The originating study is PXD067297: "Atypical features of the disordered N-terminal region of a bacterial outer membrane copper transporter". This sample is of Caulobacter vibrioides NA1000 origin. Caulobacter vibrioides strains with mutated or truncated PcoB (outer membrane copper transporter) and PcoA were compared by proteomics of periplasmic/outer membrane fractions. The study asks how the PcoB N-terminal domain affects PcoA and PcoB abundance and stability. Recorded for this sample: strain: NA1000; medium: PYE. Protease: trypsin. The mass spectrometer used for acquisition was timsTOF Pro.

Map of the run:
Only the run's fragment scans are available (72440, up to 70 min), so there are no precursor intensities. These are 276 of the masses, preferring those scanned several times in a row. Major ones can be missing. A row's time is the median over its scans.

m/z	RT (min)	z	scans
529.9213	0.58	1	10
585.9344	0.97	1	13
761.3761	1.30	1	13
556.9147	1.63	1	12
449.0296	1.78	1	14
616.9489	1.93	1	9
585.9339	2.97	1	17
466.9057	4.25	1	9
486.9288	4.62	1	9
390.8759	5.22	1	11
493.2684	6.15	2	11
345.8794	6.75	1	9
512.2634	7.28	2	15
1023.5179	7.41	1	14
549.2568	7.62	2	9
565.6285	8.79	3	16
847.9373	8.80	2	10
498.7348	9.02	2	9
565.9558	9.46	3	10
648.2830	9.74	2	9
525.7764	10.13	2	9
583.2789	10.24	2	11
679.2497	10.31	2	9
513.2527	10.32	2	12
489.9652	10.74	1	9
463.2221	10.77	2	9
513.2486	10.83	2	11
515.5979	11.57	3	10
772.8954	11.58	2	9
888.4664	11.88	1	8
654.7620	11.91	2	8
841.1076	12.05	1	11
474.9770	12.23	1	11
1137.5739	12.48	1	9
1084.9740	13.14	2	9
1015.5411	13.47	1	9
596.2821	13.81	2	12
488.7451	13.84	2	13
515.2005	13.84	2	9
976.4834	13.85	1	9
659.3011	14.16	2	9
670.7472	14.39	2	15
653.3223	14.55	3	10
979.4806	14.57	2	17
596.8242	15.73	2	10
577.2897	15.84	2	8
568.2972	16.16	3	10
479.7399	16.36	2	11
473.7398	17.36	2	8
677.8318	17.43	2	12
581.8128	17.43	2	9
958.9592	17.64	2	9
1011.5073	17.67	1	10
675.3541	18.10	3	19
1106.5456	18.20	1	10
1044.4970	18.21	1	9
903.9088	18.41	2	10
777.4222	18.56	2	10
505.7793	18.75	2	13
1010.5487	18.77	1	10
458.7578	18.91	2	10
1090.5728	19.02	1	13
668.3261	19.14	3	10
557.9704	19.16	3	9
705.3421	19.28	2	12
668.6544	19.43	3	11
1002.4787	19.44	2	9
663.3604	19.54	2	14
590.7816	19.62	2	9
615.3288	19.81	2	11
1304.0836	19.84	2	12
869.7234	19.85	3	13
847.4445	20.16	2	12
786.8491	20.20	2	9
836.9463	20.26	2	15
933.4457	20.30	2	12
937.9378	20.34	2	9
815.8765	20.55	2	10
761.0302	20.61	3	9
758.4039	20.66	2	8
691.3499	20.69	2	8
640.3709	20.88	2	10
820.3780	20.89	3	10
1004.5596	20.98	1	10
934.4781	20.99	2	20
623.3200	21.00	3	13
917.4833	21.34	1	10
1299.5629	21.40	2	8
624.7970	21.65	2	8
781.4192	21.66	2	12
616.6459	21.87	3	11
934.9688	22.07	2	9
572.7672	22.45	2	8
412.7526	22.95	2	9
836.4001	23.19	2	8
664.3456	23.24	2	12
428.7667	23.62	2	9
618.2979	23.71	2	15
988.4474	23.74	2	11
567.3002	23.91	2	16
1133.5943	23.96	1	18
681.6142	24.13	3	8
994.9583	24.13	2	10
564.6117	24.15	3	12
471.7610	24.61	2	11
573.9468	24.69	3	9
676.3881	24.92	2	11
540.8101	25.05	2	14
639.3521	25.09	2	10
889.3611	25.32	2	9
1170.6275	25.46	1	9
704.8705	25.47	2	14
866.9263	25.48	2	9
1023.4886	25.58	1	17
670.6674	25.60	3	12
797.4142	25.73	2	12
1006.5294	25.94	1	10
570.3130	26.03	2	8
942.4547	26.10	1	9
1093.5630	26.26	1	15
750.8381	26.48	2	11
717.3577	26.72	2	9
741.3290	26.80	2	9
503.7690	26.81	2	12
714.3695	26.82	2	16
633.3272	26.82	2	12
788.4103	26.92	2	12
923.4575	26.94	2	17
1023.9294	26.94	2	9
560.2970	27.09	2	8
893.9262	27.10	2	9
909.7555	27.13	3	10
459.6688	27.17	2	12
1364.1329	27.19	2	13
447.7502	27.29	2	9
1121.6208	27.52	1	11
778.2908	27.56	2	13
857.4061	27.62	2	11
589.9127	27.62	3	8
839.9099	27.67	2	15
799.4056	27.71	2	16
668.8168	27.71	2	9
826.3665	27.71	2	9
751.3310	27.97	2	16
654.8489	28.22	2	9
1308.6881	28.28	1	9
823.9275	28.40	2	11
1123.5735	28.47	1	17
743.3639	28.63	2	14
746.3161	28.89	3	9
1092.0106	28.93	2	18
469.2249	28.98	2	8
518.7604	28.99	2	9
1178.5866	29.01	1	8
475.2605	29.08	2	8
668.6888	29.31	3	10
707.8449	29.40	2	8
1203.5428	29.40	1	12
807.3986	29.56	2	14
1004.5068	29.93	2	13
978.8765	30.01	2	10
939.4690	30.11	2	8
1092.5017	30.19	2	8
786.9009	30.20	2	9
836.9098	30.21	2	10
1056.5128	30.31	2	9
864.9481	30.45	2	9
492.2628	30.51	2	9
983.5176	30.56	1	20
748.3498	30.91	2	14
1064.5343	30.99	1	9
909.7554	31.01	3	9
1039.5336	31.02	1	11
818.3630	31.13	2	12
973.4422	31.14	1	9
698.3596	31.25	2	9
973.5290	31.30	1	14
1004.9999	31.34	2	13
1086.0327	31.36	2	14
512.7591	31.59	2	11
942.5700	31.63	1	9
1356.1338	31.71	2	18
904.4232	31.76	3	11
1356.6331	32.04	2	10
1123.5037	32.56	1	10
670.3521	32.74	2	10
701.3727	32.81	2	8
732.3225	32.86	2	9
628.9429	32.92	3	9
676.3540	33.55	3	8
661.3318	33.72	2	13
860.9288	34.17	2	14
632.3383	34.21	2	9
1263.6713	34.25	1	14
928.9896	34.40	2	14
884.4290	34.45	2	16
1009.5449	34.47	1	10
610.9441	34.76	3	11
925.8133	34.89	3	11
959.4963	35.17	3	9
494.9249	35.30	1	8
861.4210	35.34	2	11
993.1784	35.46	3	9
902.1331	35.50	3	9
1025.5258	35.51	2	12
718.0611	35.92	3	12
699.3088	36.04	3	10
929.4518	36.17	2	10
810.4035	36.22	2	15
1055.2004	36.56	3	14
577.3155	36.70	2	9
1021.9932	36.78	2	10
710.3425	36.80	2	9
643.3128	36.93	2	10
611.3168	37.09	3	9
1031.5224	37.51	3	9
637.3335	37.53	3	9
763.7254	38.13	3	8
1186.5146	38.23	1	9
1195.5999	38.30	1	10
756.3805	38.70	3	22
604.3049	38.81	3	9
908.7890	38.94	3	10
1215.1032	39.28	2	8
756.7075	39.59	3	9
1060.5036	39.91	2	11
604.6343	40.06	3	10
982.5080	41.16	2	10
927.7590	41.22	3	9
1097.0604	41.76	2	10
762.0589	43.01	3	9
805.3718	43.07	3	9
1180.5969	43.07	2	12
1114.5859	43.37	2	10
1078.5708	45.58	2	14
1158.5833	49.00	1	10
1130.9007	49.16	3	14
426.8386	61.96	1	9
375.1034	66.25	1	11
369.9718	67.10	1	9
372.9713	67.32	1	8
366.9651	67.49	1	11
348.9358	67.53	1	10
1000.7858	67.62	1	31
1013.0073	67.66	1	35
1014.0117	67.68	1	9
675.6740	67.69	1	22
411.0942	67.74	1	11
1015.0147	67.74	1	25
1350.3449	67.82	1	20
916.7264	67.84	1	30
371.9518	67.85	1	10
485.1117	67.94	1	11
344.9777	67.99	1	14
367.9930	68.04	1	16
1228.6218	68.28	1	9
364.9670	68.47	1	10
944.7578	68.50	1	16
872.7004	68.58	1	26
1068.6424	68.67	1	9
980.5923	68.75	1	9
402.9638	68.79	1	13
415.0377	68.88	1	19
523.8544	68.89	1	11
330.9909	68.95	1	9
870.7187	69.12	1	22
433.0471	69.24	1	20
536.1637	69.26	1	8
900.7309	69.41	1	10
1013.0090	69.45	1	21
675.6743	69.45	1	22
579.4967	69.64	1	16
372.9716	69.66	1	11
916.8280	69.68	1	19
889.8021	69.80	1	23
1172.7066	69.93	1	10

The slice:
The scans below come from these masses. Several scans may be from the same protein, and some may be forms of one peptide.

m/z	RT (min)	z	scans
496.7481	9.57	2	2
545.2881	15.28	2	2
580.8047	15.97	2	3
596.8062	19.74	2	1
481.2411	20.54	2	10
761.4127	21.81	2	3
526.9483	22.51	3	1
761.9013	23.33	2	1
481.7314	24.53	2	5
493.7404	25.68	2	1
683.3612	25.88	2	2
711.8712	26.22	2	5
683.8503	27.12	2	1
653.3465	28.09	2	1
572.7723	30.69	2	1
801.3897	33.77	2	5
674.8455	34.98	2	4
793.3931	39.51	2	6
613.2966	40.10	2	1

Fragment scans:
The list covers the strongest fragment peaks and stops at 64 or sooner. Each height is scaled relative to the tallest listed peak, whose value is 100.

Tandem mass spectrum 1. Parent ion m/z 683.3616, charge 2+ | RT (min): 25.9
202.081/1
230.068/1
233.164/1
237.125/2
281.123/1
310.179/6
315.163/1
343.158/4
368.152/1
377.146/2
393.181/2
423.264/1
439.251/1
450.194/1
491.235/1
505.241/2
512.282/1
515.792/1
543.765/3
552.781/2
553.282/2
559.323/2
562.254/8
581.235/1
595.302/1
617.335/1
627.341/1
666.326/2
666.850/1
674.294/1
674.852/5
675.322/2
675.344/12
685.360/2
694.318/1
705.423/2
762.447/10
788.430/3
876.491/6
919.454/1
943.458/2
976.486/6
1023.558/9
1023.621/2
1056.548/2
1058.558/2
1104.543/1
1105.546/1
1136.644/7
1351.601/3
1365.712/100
Peak annotations: 310.179 is y(2), 423.264 is y(3), 705.423 is y(6), 762.447 is y(7), 876.491 is y(8), 1023.558 is y(9), 512.282 is y(9)++, 1136.644 is y(10), 343.158 is b(3), 943.458 is b(9), 1056.548 is b(10), 617.335 is y(11)-H2O++, 202.081 is a(2), 315.163 is a(3), 674.852 is precursor-NH3++, 1365.712 is precursor, 559.323 is internal PGKIY
Putative peptide: NDIFNGPGKIYK (confidence 99%)

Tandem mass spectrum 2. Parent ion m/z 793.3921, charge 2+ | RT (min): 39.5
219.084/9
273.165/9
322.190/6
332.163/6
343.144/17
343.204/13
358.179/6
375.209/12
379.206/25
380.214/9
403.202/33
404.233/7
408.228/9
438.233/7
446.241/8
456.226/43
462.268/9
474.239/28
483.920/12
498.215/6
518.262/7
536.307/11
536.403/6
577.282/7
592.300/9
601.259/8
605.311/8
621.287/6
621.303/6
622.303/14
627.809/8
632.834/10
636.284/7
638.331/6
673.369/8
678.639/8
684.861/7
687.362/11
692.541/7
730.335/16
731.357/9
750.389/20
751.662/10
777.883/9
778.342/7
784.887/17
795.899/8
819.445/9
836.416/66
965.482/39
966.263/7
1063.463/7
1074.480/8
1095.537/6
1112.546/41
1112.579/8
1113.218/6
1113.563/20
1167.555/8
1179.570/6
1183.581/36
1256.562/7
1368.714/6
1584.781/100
Peak annotations: 322.190 is y(2), 379.206 is y(3), 750.389 is y(7), 965.482 is y(9), 1112.546 is y(10), 1183.581 is y(11), 592.300 is y(11)++, 627.809 is y(12)++, 219.084 is b(2), 332.163 is b(3), 403.202 is b(4), 474.239 is b(5), 621.303 is b(6), 518.262 is y(5)-NH3, 1095.537 is y(10)-NH3, 456.226 is b(5)-H2O, 731.357 is b(7)-H2O, 375.209 is a(4), 446.241 is a(5), 784.887 is precursor-NH3++
Putative peptide: MSLAAFQSNTGVGFR (confidence 99%)

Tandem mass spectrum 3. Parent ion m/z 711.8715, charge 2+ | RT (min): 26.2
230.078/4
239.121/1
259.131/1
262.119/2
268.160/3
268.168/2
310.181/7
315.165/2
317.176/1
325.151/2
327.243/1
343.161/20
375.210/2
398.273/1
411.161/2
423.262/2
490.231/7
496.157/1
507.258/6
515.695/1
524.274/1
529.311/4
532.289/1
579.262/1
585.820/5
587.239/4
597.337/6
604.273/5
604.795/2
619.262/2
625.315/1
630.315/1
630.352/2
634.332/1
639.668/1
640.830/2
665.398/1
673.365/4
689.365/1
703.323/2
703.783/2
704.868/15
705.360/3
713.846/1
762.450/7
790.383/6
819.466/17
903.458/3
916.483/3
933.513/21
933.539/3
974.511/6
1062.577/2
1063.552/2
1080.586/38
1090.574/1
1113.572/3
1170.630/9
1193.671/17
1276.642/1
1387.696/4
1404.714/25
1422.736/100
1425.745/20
Compared with scan 1, this peptide measures about 57.02 Da heavier. The peaks in common include scan 1's b(3), y(2) and y(3). Moved by the same mass: scan 1's b(10) to 1113.572, y(6) to 762.450, y(7) to 819.466, y(8) to 933.513, y(9) to 1080.586.
Peak annotations: 310.181 is y(2), 423.262 is y(3), 665.398 is y(5), 762.450 is y(6), 819.466 is y(7), 933.513 is y(8), 1080.586 is y(9), 1193.671 is y(10), 597.337 is y(10)++, 230.078 is b(2), 343.161 is b(3), 490.231 is b(4), 604.273 is b(5), 1113.572 is b(10), 1276.642 is b(11), 916.483 is y(8)-NH3, 1063.552 is y(9)-NH3, 532.289 is y(9)-NH3++, 325.151 is b(3)-H2O, 630.315 is b(11)-NH3++, 315.165 is a(3), 1422.736 is precursor, 262.119 is internal FN
Putative peptide: NDIFNGPGK[+57.0215]IYK (confidence 75%)

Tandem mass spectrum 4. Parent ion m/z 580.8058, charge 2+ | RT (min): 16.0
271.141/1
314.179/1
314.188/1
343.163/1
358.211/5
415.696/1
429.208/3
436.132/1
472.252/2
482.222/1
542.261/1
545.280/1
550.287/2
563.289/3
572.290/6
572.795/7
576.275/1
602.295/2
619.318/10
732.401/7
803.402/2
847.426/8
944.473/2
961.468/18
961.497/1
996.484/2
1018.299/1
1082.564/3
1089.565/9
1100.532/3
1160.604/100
Peak annotations: 358.211 is y(4), 472.252 is y(5), 619.318 is y(6), 732.401 is y(7), 847.426 is y(8), 961.468 is y(9), 1089.565 is y(10), 545.280 is y(10)++, 314.179 is b(3), 429.208 is b(4), 803.402 is b(7), 602.295 is y(6)-NH3, 996.484 is b(10)-H2O, 572.290 is precursor-NH3++, 1160.604 is precursor, 572.795 is precursor-NH3++ isotope
Putative peptide: AKNDIFNGPGK (confidence 99%)

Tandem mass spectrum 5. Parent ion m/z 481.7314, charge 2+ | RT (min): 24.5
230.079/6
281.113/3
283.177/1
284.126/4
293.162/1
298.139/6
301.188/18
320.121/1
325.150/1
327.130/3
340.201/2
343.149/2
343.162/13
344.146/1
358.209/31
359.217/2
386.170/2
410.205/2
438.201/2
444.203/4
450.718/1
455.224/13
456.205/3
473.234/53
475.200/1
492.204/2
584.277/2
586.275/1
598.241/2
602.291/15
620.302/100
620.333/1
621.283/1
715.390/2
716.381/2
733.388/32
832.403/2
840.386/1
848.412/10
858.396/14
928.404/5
Relative to scan 1, the neutral mass is about 403.26 Da lighter. Shared peaks include that scan's b(3). Shifted by that mass: that scan's y(8) to 473.234 (y(5) here), y(9) to 620.302 (y(6) here), y(10) to 733.388 (y(7) here).
Peak annotations: 301.188 is y(3), 358.209 is y(4), 473.234 is y(5), 620.302 is y(6), 733.388 is y(7), 848.412 is y(8), 230.079 is b(2), 343.162 is b(3), 283.177 is y(3)-H2O, 340.201 is y(4)-H2O, 456.205 is y(5)-NH3, 325.150 is b(3)-H2O, 327.130 is internal N[+0.9840]GPG
Putative peptide: NDIFN[+0.9840]GPGK (confidence 99%)

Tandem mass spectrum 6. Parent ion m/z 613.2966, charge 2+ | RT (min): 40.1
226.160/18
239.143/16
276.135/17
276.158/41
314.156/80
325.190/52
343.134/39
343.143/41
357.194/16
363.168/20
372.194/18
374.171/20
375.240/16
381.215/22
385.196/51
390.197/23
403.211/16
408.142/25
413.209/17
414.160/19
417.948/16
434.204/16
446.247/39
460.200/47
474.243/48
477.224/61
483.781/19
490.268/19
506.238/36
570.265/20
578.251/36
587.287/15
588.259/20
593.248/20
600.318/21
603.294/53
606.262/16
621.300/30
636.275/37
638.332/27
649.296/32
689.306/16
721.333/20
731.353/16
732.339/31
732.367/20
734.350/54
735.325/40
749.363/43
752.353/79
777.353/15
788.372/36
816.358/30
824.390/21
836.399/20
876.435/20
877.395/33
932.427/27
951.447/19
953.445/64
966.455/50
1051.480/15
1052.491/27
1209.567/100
Relative to scan 2, the neutral mass is about 360.19 Da lighter. Shared peaks include scan 2's b(5) and b(6). Shifted by that mass: scan 2's y(7) to 390.197 (y(4) here), y(10) to 752.353 (y(7) here).
Peak annotations: 276.158 is y(3), 390.197 is y(4), 477.224 is y(5), 752.353 is y(7), 474.243 is b(5), 621.300 is b(6), 749.363 is b(7), 836.399 is b(8), 1051.480 is b(10), 372.194 is y(4)-H2O, 460.200 is y(5)-NH3, 587.287 is y(6)-H2O, 588.259 is y(6)-NH3, 734.350 is y(7)-H2O, 735.325 is y(7)-NH3, 876.435 is y(9)-H2O, 877.395 is y(9)-NH3, 314.156 is b(3)-H2O, 385.196 is b(4)-H2O, 603.294 is b(6)-H2O, 731.353 is b(7)-H2O, 732.339 is b(7)-NH3, 932.427 is b(9)-H2O, 276.135 is internal FQ, 363.168 is internal FQS, 434.204 is internal AFQS
Putative peptide: MSLAAFQSNTGV (confidence 99%)

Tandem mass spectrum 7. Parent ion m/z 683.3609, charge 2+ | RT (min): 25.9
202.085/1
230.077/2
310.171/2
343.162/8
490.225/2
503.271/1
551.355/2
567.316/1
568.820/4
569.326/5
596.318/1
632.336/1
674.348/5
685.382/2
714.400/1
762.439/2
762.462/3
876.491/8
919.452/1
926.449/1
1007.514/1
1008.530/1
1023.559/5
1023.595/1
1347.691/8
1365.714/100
The same precursor as scan 1 and at about the same time. The peaks in common include scan 1's b(3), y(2), y(7), y(8) and y(9).
Peak annotations: 310.171 is y(2), 551.355 is y(4), 762.462 is y(7), 876.491 is y(8), 1023.559 is y(9), 568.820 is y(10)++, 230.077 is b(2), 343.162 is b(3), 490.225 is b(4), 926.449 is b(9)-NH3, 202.085 is a(2), 674.348 is precursor-H2O++, 1365.714 is precursor, 569.326 is y(10)++ isotope
Putative peptide: NDIFNGPGKIYK (confidence 99%)

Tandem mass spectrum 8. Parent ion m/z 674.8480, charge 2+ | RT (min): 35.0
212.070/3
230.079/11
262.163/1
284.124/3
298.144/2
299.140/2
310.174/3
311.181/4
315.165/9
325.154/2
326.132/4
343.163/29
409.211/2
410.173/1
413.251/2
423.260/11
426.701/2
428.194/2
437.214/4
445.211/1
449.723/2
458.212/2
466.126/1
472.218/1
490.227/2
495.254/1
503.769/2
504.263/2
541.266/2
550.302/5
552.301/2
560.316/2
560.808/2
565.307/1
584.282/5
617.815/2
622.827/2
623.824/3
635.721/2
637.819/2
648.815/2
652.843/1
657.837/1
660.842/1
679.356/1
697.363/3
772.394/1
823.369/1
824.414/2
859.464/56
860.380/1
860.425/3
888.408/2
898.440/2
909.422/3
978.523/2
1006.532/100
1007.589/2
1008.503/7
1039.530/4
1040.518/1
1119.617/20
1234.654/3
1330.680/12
Compared with scan 7, this peptide measures about 17.03 Da lighter. Shared peaks include that scan's b(2), b(3), b(4) and y(2). Moved by the same mass, divided by the ion's charge: that scan's y(8) to 859.464, y(9) to 1006.532, y(10)++ to 560.316.
Peak annotations: 310.174 is y(2), 423.260 is y(3), 859.464 is y(8), 1006.532 is y(9), 503.769 is y(9)++, 1119.617 is y(10), 560.316 is y(10)++, 1234.654 is y(11), 617.815 is y(11)++, 230.079 is b(2), 343.163 is b(3), 490.227 is b(4), 1039.530 is b(10), 495.254 is y(9)-NH3++, 212.070 is b(2)-H2O, 325.154 is b(3)-H2O, 326.132 is b(3)-NH3, 472.218 is b(4)-H2O, 909.422 is b(9)-NH3, 315.165 is a(3)
Putative peptide: NDIFN[-17.0265]GPGKIYK (confidence 70%)

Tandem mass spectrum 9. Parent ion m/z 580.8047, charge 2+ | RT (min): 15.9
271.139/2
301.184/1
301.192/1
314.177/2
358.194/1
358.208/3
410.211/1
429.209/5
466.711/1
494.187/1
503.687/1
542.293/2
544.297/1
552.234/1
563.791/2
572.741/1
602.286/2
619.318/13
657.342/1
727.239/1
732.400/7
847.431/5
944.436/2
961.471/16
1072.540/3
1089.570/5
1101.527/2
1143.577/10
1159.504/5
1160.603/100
Same precursor as scan 4 and at about the same time. The peaks in common include scan 4's b(4), y(4), y(6), y(7), y(8), y(9) and y(10).
Peak annotations: 301.184 is y(3), 358.208 is y(4), 619.318 is y(6), 732.400 is y(7), 847.431 is y(8), 961.471 is y(9), 1089.570 is y(10), 429.209 is b(4), 542.293 is b(5), 602.286 is y(6)-NH3, 358.194 is y(7)-NH3++, 944.436 is y(9)-NH3, 1072.540 is y(10)-NH3, 1160.603 is precursor
Putative peptide: AKNDIFNGPGK (confidence 99%)

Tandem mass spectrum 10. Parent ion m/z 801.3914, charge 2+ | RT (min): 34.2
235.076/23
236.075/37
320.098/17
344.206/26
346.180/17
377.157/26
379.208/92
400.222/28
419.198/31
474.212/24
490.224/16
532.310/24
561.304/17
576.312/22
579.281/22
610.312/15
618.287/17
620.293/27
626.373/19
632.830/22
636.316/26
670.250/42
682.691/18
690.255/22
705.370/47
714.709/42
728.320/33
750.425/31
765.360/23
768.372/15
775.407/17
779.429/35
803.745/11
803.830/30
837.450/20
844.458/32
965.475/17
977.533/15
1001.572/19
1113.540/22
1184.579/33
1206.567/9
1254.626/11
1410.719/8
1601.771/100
Relative to scan 2, this peptide measures about 16.00 Da heavier. The peaks in common include scan 2's y(3) and y(9). Shifted by that mass: that scan's b(2) to 235.076, b(4) to 419.198.
Peak annotations: 379.208 is y(3), 965.475 is y(9), 1254.626 is y(12), 235.076 is b(2), 419.198 is b(4), 490.224 is b(5), 765.360 is b(7), 1206.567 is b(12)-NH3, 1601.771 is precursor
Putative peptide: M[+15.9949]SLAAFQSNTGVGFR (confidence 99%)

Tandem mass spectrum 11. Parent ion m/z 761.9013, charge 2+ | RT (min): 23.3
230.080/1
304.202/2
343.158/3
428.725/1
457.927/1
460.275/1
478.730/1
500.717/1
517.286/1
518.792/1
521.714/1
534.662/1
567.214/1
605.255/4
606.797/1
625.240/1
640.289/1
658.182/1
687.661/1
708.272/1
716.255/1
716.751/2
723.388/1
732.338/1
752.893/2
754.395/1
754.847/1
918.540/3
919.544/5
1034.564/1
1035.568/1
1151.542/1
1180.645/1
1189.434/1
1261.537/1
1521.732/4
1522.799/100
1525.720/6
Against scan 5, the neutral mass is about 560.34 Da heavier. Recurring here: scan 5's b(2) and b(3). Shifted by that mass: scan 5's y(4) to 918.540 (y(8) here), y(6) to 1180.645 (y(10) here).
Peak annotations: 918.540 is y(8), 517.286 is y(9)++, 1180.645 is y(10), 230.080 is b(2), 343.158 is b(3), 605.255 is b(5), 752.893 is precursor-H2O++, 1522.799 is precursor
Putative peptide: NDIFN[+0.9840]GPGKIYKR (confidence 55%)

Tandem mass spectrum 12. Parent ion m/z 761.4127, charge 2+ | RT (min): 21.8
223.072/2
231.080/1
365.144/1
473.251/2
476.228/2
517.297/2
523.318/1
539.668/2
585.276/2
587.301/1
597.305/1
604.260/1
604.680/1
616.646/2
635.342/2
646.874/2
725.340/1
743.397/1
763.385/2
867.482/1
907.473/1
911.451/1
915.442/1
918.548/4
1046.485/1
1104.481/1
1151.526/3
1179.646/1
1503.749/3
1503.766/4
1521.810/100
Relative to scan 7, this peptide measures about 156.10 Da heavier. Shifted by that mass, divided by the ion's charge: that scan's y(7) to 918.548 (y(8) here), y(9) to 1179.646 (y(10) here), y(10)++ to 646.874 (y(11)++ here).
Peak annotations: 918.548 is y(8), 1179.646 is y(10), 646.874 is y(11)++, 1521.810 is precursor
Putative peptide: NDIFNGPGKIYKR (confidence 90%)

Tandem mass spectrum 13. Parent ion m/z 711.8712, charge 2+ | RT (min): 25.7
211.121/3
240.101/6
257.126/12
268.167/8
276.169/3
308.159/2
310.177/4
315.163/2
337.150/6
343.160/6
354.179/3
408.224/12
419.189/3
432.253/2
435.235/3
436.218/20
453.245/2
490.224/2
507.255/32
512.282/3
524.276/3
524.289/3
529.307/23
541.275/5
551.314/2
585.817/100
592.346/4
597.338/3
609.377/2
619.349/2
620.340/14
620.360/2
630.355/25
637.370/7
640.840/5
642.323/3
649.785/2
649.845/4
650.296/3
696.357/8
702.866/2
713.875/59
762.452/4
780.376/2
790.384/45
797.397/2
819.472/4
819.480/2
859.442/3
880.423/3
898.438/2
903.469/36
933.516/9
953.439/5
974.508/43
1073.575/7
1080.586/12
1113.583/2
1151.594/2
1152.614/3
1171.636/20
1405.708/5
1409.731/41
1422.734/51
Peak annotations: 310.177 is y(2), 762.452 is y(6), 819.472 is y(7), 933.516 is y(8), 1080.586 is y(9), 597.338 is y(10)++, 343.160 is b(3), 315.163 is a(3), 702.866 is precursor-H2O++, 1422.734 is precursor
Putative peptide: NDIFNGPGK[+57.0215]IYK (confidence 35%)

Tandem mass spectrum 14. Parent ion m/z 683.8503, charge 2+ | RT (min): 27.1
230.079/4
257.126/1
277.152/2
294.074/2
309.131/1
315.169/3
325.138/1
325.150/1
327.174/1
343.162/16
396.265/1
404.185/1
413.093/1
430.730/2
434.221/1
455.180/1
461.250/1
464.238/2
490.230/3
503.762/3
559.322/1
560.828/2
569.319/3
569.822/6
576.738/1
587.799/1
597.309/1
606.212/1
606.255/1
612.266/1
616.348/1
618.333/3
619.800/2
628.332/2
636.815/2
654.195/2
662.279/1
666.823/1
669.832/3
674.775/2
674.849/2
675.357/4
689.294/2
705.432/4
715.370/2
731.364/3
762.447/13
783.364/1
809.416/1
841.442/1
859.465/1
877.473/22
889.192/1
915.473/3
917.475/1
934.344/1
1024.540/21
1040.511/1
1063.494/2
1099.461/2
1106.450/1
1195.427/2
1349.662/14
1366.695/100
Against scan 1, the neutral mass is about 0.98 Da heavier. Recurring here: that scan's b(3), y(6) and y(7). Moved by the same mass: scan 1's y(8) to 877.473, y(9) to 1024.540.
Peak annotations: 705.432 is y(6), 762.447 is y(7), 877.473 is y(8), 1024.540 is y(9), 569.319 is y(10)++, 230.079 is b(2), 343.162 is b(3), 490.230 is b(4), 662.279 is b(6), 430.730 is y(8)-NH3++, 325.150 is b(3)-H2O, 1040.511 is b(10)-NH3, 315.169 is a(3), 674.849 is precursor-H2O++, 1366.695 is precursor, 559.322 is internal PGKIY
Putative peptide: NDIFN[+0.9840]GPGKIYK (confidence 80%)

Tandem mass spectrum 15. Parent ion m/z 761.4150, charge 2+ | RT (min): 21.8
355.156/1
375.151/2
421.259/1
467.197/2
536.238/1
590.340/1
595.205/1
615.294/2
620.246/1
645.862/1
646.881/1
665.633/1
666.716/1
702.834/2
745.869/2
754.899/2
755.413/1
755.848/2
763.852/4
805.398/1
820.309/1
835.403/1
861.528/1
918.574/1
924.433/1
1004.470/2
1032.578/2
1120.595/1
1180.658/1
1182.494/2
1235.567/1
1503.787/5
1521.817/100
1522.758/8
Compared with scan 1, the neutral mass is about 156.11 Da heavier. Shifted by that mass, divided by the ion's charge: scan 1's y(6) to 861.528 (y(7) here), y(8) to 1032.578 (y(9) here), y(9)++ to 590.340 (y(10)++ here).
Peak annotations: 861.528 is y(7), 1032.578 is y(9), 590.340 is y(10)++, 646.881 is y(11)++, 1521.817 is precursor
Putative peptide: NDIFNGPGKIYKR (confidence 90%)

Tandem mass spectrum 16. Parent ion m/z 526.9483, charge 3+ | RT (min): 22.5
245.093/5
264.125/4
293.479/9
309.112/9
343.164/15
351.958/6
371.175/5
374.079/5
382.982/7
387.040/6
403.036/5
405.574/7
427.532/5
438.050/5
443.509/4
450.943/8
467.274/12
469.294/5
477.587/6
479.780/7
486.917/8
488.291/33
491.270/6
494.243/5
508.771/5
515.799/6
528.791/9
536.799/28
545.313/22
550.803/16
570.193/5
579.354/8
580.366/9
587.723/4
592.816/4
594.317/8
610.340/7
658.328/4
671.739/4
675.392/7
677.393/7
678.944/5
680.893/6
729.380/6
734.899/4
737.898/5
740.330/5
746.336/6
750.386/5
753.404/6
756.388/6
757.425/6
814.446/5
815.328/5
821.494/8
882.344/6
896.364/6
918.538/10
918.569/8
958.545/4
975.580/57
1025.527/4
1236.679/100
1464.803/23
Compared with scan 12, this peptide measures about 57.01 Da heavier. Shifted by that mass, divided by the ion's charge: that scan's y(8) to 975.580, y(10) to 1236.679, y(11)++ to 675.392.
Peak annotations: 579.354 is y(4), 821.494 is y(6), 918.538 is y(7), 975.580 is y(8), 488.291 is y(8)++, 545.313 is y(9)++, 1236.679 is y(10), 675.392 is y(11)++, 1464.803 is y(12), 343.164 is b(3), 958.545 is y(8)-NH3, 479.780 is y(8)-NH3++, 536.799 is y(9)-NH3++, 610.340 is y(10)-NH3++, 740.330 is b(7)-H2O
Putative peptide: NDIFNGPGK[+57.0215]IYKR (confidence 65%); else NDIFNGPGKIYK[+57.0215]R (confidence 5%)
Positional isomers that this scan does not fully resolve.

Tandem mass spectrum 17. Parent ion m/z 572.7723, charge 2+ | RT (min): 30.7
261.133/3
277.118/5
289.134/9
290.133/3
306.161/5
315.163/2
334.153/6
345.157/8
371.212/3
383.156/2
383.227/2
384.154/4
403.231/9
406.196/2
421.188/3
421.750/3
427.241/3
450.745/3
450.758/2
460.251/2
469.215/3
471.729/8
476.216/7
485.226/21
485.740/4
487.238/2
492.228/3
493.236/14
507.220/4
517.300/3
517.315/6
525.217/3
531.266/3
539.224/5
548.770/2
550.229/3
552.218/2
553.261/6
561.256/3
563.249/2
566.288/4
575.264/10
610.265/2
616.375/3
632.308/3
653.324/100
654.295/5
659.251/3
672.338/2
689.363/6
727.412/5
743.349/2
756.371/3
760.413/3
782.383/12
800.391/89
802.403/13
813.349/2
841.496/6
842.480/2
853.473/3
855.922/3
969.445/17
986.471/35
Peak annotations: 403.231 is y(4), 566.288 is y(5), 653.324 is y(6), 800.391 is y(7), 986.471 is y(8), 345.157 is b(3), 492.228 is b(4), 813.349 is b(7), 315.163 is y(3)-NH3, 782.383 is y(7)-H2O, 969.445 is y(8)-NH3, 485.226 is y(8)-NH3++, 561.256 is b(5)-H2O, 306.161 is internal WF-CO, 334.153 is internal WF, 421.188 is internal WFS
Putative peptide: SAWFSYANAK (confidence 99%)

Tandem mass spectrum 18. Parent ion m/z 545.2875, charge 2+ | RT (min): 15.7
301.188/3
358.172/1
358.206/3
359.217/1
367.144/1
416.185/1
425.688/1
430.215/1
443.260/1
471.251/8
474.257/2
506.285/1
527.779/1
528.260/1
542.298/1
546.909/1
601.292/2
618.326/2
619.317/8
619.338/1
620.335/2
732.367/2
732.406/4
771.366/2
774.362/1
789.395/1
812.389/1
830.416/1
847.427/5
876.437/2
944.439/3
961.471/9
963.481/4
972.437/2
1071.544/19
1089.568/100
Against scan 9, this peptide measures about 71.03 Da lighter. Shared peaks include that scan's y(3), y(4), y(6), y(7), y(8) and y(9). Moved by the same mass: that scan's b(4) to 358.172 (b(3) here), b(5) to 471.251 (b(4) here).
Peak annotations: 301.188 is y(3), 358.206 is y(4), 619.317 is y(6), 732.406 is y(7), 847.427 is y(8), 961.471 is y(9), 358.172 is b(3), 471.251 is b(4), 618.326 is b(5), 732.367 is b(6), 789.395 is b(7), 830.416 is y(8)-NH3, 944.439 is y(9)-NH3, 601.292 is b(5)-NH3, 771.366 is b(7)-H2O, 443.260 is a(4), 1089.568 is precursor
Putative peptide: KNDIFNGPGK (confidence 99%)

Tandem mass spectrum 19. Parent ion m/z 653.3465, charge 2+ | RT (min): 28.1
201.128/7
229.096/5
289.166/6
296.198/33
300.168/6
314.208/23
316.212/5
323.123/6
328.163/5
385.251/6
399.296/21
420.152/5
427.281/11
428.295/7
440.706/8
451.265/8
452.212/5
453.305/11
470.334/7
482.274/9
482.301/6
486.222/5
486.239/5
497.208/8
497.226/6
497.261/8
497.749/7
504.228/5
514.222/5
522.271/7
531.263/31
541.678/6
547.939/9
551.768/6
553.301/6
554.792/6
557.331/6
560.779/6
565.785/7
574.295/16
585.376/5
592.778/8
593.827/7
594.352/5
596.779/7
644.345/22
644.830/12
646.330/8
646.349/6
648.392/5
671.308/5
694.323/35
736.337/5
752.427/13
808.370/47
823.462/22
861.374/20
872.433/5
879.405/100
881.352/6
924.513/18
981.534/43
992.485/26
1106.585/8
Peak annotations: 289.166 is y(2), 531.263 is y(4), 694.323 is y(5), 808.370 is y(6), 879.405 is y(7), 992.485 is y(8), 553.301 is y(9)++, 314.208 is b(3), 296.198 is b(3)-H2O, 594.352 is b(6)-H2O, 644.345 is precursor-H2O++, 644.830 is precursor-NH3++
Putative peptide: ISLIANYNQNR (confidence 99%)

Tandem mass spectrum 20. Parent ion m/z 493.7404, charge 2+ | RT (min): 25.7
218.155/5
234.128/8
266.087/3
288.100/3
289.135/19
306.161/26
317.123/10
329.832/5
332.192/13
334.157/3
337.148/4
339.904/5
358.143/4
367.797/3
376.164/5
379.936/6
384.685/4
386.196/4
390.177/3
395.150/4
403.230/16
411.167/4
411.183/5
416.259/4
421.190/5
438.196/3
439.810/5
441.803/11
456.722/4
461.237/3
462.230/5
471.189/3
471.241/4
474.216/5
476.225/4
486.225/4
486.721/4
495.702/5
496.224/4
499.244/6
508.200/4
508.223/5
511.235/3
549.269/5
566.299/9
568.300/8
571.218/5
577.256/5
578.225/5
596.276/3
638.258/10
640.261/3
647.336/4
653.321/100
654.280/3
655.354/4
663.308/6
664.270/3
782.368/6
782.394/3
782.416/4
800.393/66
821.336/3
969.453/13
Against scan 17, the neutral mass is about 158.06 Da lighter. Recurring here: that scan's y(4), y(5), y(6) and y(7). Moved by the same mass: that scan's b(4) to 334.157 (b(2) here).
Peak annotations: 332.192 is y(3), 403.230 is y(4), 566.299 is y(5), 653.321 is y(6), 800.393 is y(7), 334.157 is b(2), 421.190 is b(3), 386.196 is y(4)-NH3, 549.269 is y(5)-NH3, 782.394 is y(7)-H2O, 306.161 is a(2)
Putative peptide: WFSYANAK (confidence 99%)

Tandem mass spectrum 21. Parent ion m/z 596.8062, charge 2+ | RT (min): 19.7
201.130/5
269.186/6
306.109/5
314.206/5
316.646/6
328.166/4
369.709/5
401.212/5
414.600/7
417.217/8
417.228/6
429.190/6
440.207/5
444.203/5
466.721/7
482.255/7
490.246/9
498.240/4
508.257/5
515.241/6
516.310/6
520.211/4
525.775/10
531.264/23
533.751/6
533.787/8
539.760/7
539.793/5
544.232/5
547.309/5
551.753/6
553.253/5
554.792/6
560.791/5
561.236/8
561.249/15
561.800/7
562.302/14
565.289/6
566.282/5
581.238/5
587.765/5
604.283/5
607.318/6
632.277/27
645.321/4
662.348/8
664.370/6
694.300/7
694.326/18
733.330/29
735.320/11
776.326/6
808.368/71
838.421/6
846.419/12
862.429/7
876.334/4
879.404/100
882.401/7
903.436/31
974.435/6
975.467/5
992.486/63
Compared with scan 19, this peptide measures about 113.08 Da lighter. The peaks in common include that scan's y(4), y(5), y(6), y(7) and y(8).
Peak annotations: 417.217 is y(3), 531.264 is y(4), 694.326 is y(5), 808.368 is y(6), 879.404 is y(7), 440.207 is y(7)++, 992.486 is y(8), 314.206 is b(3), 662.348 is b(6), 975.467 is y(8)-NH3, 482.255 is b(5)-NH3, 645.321 is b(6)-NH3, 520.211 is internal NYNQ
Putative peptide: SLIANYNQNR (confidence 99%)

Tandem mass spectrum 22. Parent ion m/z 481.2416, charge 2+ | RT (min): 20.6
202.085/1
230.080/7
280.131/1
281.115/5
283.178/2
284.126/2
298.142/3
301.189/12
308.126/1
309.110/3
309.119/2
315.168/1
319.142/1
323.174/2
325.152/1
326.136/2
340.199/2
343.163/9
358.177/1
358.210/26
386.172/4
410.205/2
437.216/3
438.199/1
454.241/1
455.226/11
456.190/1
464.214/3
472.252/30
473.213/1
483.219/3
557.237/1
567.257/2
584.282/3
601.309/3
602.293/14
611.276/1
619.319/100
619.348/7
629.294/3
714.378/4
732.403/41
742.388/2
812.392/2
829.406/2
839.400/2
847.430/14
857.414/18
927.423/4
Compared with scan 5, the neutral mass is about 0.98 Da lighter. Shared peaks include scan 5's b(2), b(3), y(3) and y(4). Shifted by that mass: scan 5's y(5) to 472.252, y(6) to 619.319, y(7) to 732.403, y(8) to 847.430.
Peak annotations: 301.189 is y(3), 358.210 is y(4), 472.252 is y(5), 619.319 is y(6), 732.403 is y(7), 847.430 is y(8), 230.080 is b(2), 343.163 is b(3), 283.178 is y(3)-H2O, 340.199 is y(4)-H2O, 455.226 is y(5)-NH3, 602.293 is y(6)-NH3, 829.406 is y(8)-H2O, 325.152 is b(3)-H2O, 326.136 is b(3)-NH3, 202.085 is a(2), 315.168 is a(3), 319.142 is internal FNG
Putative peptide: NDIFNGPGK (confidence 99%)

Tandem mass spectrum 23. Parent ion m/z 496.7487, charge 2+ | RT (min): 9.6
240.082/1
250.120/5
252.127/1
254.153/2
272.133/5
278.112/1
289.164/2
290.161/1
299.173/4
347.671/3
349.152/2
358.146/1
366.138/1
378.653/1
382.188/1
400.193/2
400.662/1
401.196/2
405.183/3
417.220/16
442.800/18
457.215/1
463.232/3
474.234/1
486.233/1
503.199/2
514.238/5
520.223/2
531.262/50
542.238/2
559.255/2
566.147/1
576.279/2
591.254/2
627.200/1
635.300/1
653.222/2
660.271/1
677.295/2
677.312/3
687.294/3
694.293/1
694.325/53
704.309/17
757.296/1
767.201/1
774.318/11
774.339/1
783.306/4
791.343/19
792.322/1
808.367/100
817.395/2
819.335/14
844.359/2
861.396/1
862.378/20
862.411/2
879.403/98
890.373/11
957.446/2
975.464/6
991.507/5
Against scan 21, the neutral mass is about 200.12 Da lighter. The peaks in common include scan 21's y(3), y(4), y(5), y(6) and y(7).
Peak annotations: 289.164 is y(2), 417.220 is y(3), 531.262 is y(4), 694.325 is y(5), 347.671 is y(5)++, 808.367 is y(6), 879.403 is y(7), 299.173 is b(3), 576.279 is b(5), 272.133 is y(2)-NH3, 400.193 is y(3)-NH3, 514.238 is y(4)-NH3, 677.295 is y(5)-NH3, 791.343 is y(6)-NH3, 862.378 is y(7)-NH3, 559.255 is b(5)-NH3, 250.120 is internal NY-CO, 278.112 is internal NY, 349.152 is internal ANY
Putative peptide: IANYNQNR (confidence 99%)

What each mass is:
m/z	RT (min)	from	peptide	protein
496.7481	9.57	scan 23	IANYNQNR	TonB-dependent receptor (A0A0H3C4Q2)
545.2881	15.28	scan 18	KNDIFNGPGK	TonB-dependent receptor (A0A0H3C4Q2)
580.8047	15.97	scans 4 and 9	AKNDIFNGPGK	TonB-dependent receptor (A0A0H3C4Q2)
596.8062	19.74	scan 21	SLIANYNQNR	TonB-dependent receptor (A0A0H3C4Q2)
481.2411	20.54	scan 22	NDIFNGPGK	TonB-dependent receptor (A0A0H3C4Q2)
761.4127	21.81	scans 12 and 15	NDIFNGPGKIYKR	TonB-dependent receptor (A0A0H3C4Q2)
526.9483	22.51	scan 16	NDIFNGPGK[+57.0215]IYKR (uncertain)	TonB-dependent receptor (A0A0H3C4Q2), if the peptide is right
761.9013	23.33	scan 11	NDIFN[+0.9840]GPGKIYKR (uncertain)	TonB-dependent receptor (A0A0H3C4Q2), if the peptide is right
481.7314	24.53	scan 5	NDIFN[+0.9840]GPGK	TonB-dependent receptor (A0A0H3C4Q2)
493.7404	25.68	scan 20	WFSYANAK	TonB-dependent receptor (A0A0H3C4Q2)
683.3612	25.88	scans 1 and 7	NDIFNGPGKIYK	TonB-dependent receptor (A0A0H3C4Q2)
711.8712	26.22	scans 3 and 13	NDIFNGPGK[+57.0215]IYK (uncertain)	TonB-dependent receptor (A0A0H3C4Q2), if the peptide is right
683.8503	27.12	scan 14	NDIFN[+0.9840]GPGKIYK (uncertain)	TonB-dependent receptor (A0A0H3C4Q2), if the peptide is right
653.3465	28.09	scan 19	ISLIANYNQNR	TonB-dependent receptor (A0A0H3C4Q2)
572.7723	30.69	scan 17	SAWFSYANAK	TonB-dependent receptor (A0A0H3C4Q2)
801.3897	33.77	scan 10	M[+15.9949]SLAAFQSNTGVGFR	TonB-dependent receptor (A0A0H3C4Q2)
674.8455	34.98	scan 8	NDIFN[-17.0265]GPGKIYK (uncertain)	TonB-dependent receptor (A0A0H3C4Q2), if the peptide is right
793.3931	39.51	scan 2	MSLAAFQSNTGVGFR	TonB-dependent receptor (A0A0H3C4Q2)
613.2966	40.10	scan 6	MSLAAFQSNTGV	TonB-dependent receptor (A0A0H3C4Q2)

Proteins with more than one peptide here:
- Scans 1, 2, 4, 5, 6, 7, 9, 10, 12, 15, 17, 18, 19, 20, 21, 22 and 23: 12 peptides of TonB-dependent receptor (CCNA_00210, A0A0H3C4Q2). These scans cover residues 205-227, 244-254 and 261-275 of its 803 residues. Scans 3, 8, 11, 13, 14 and 16 may belong here too.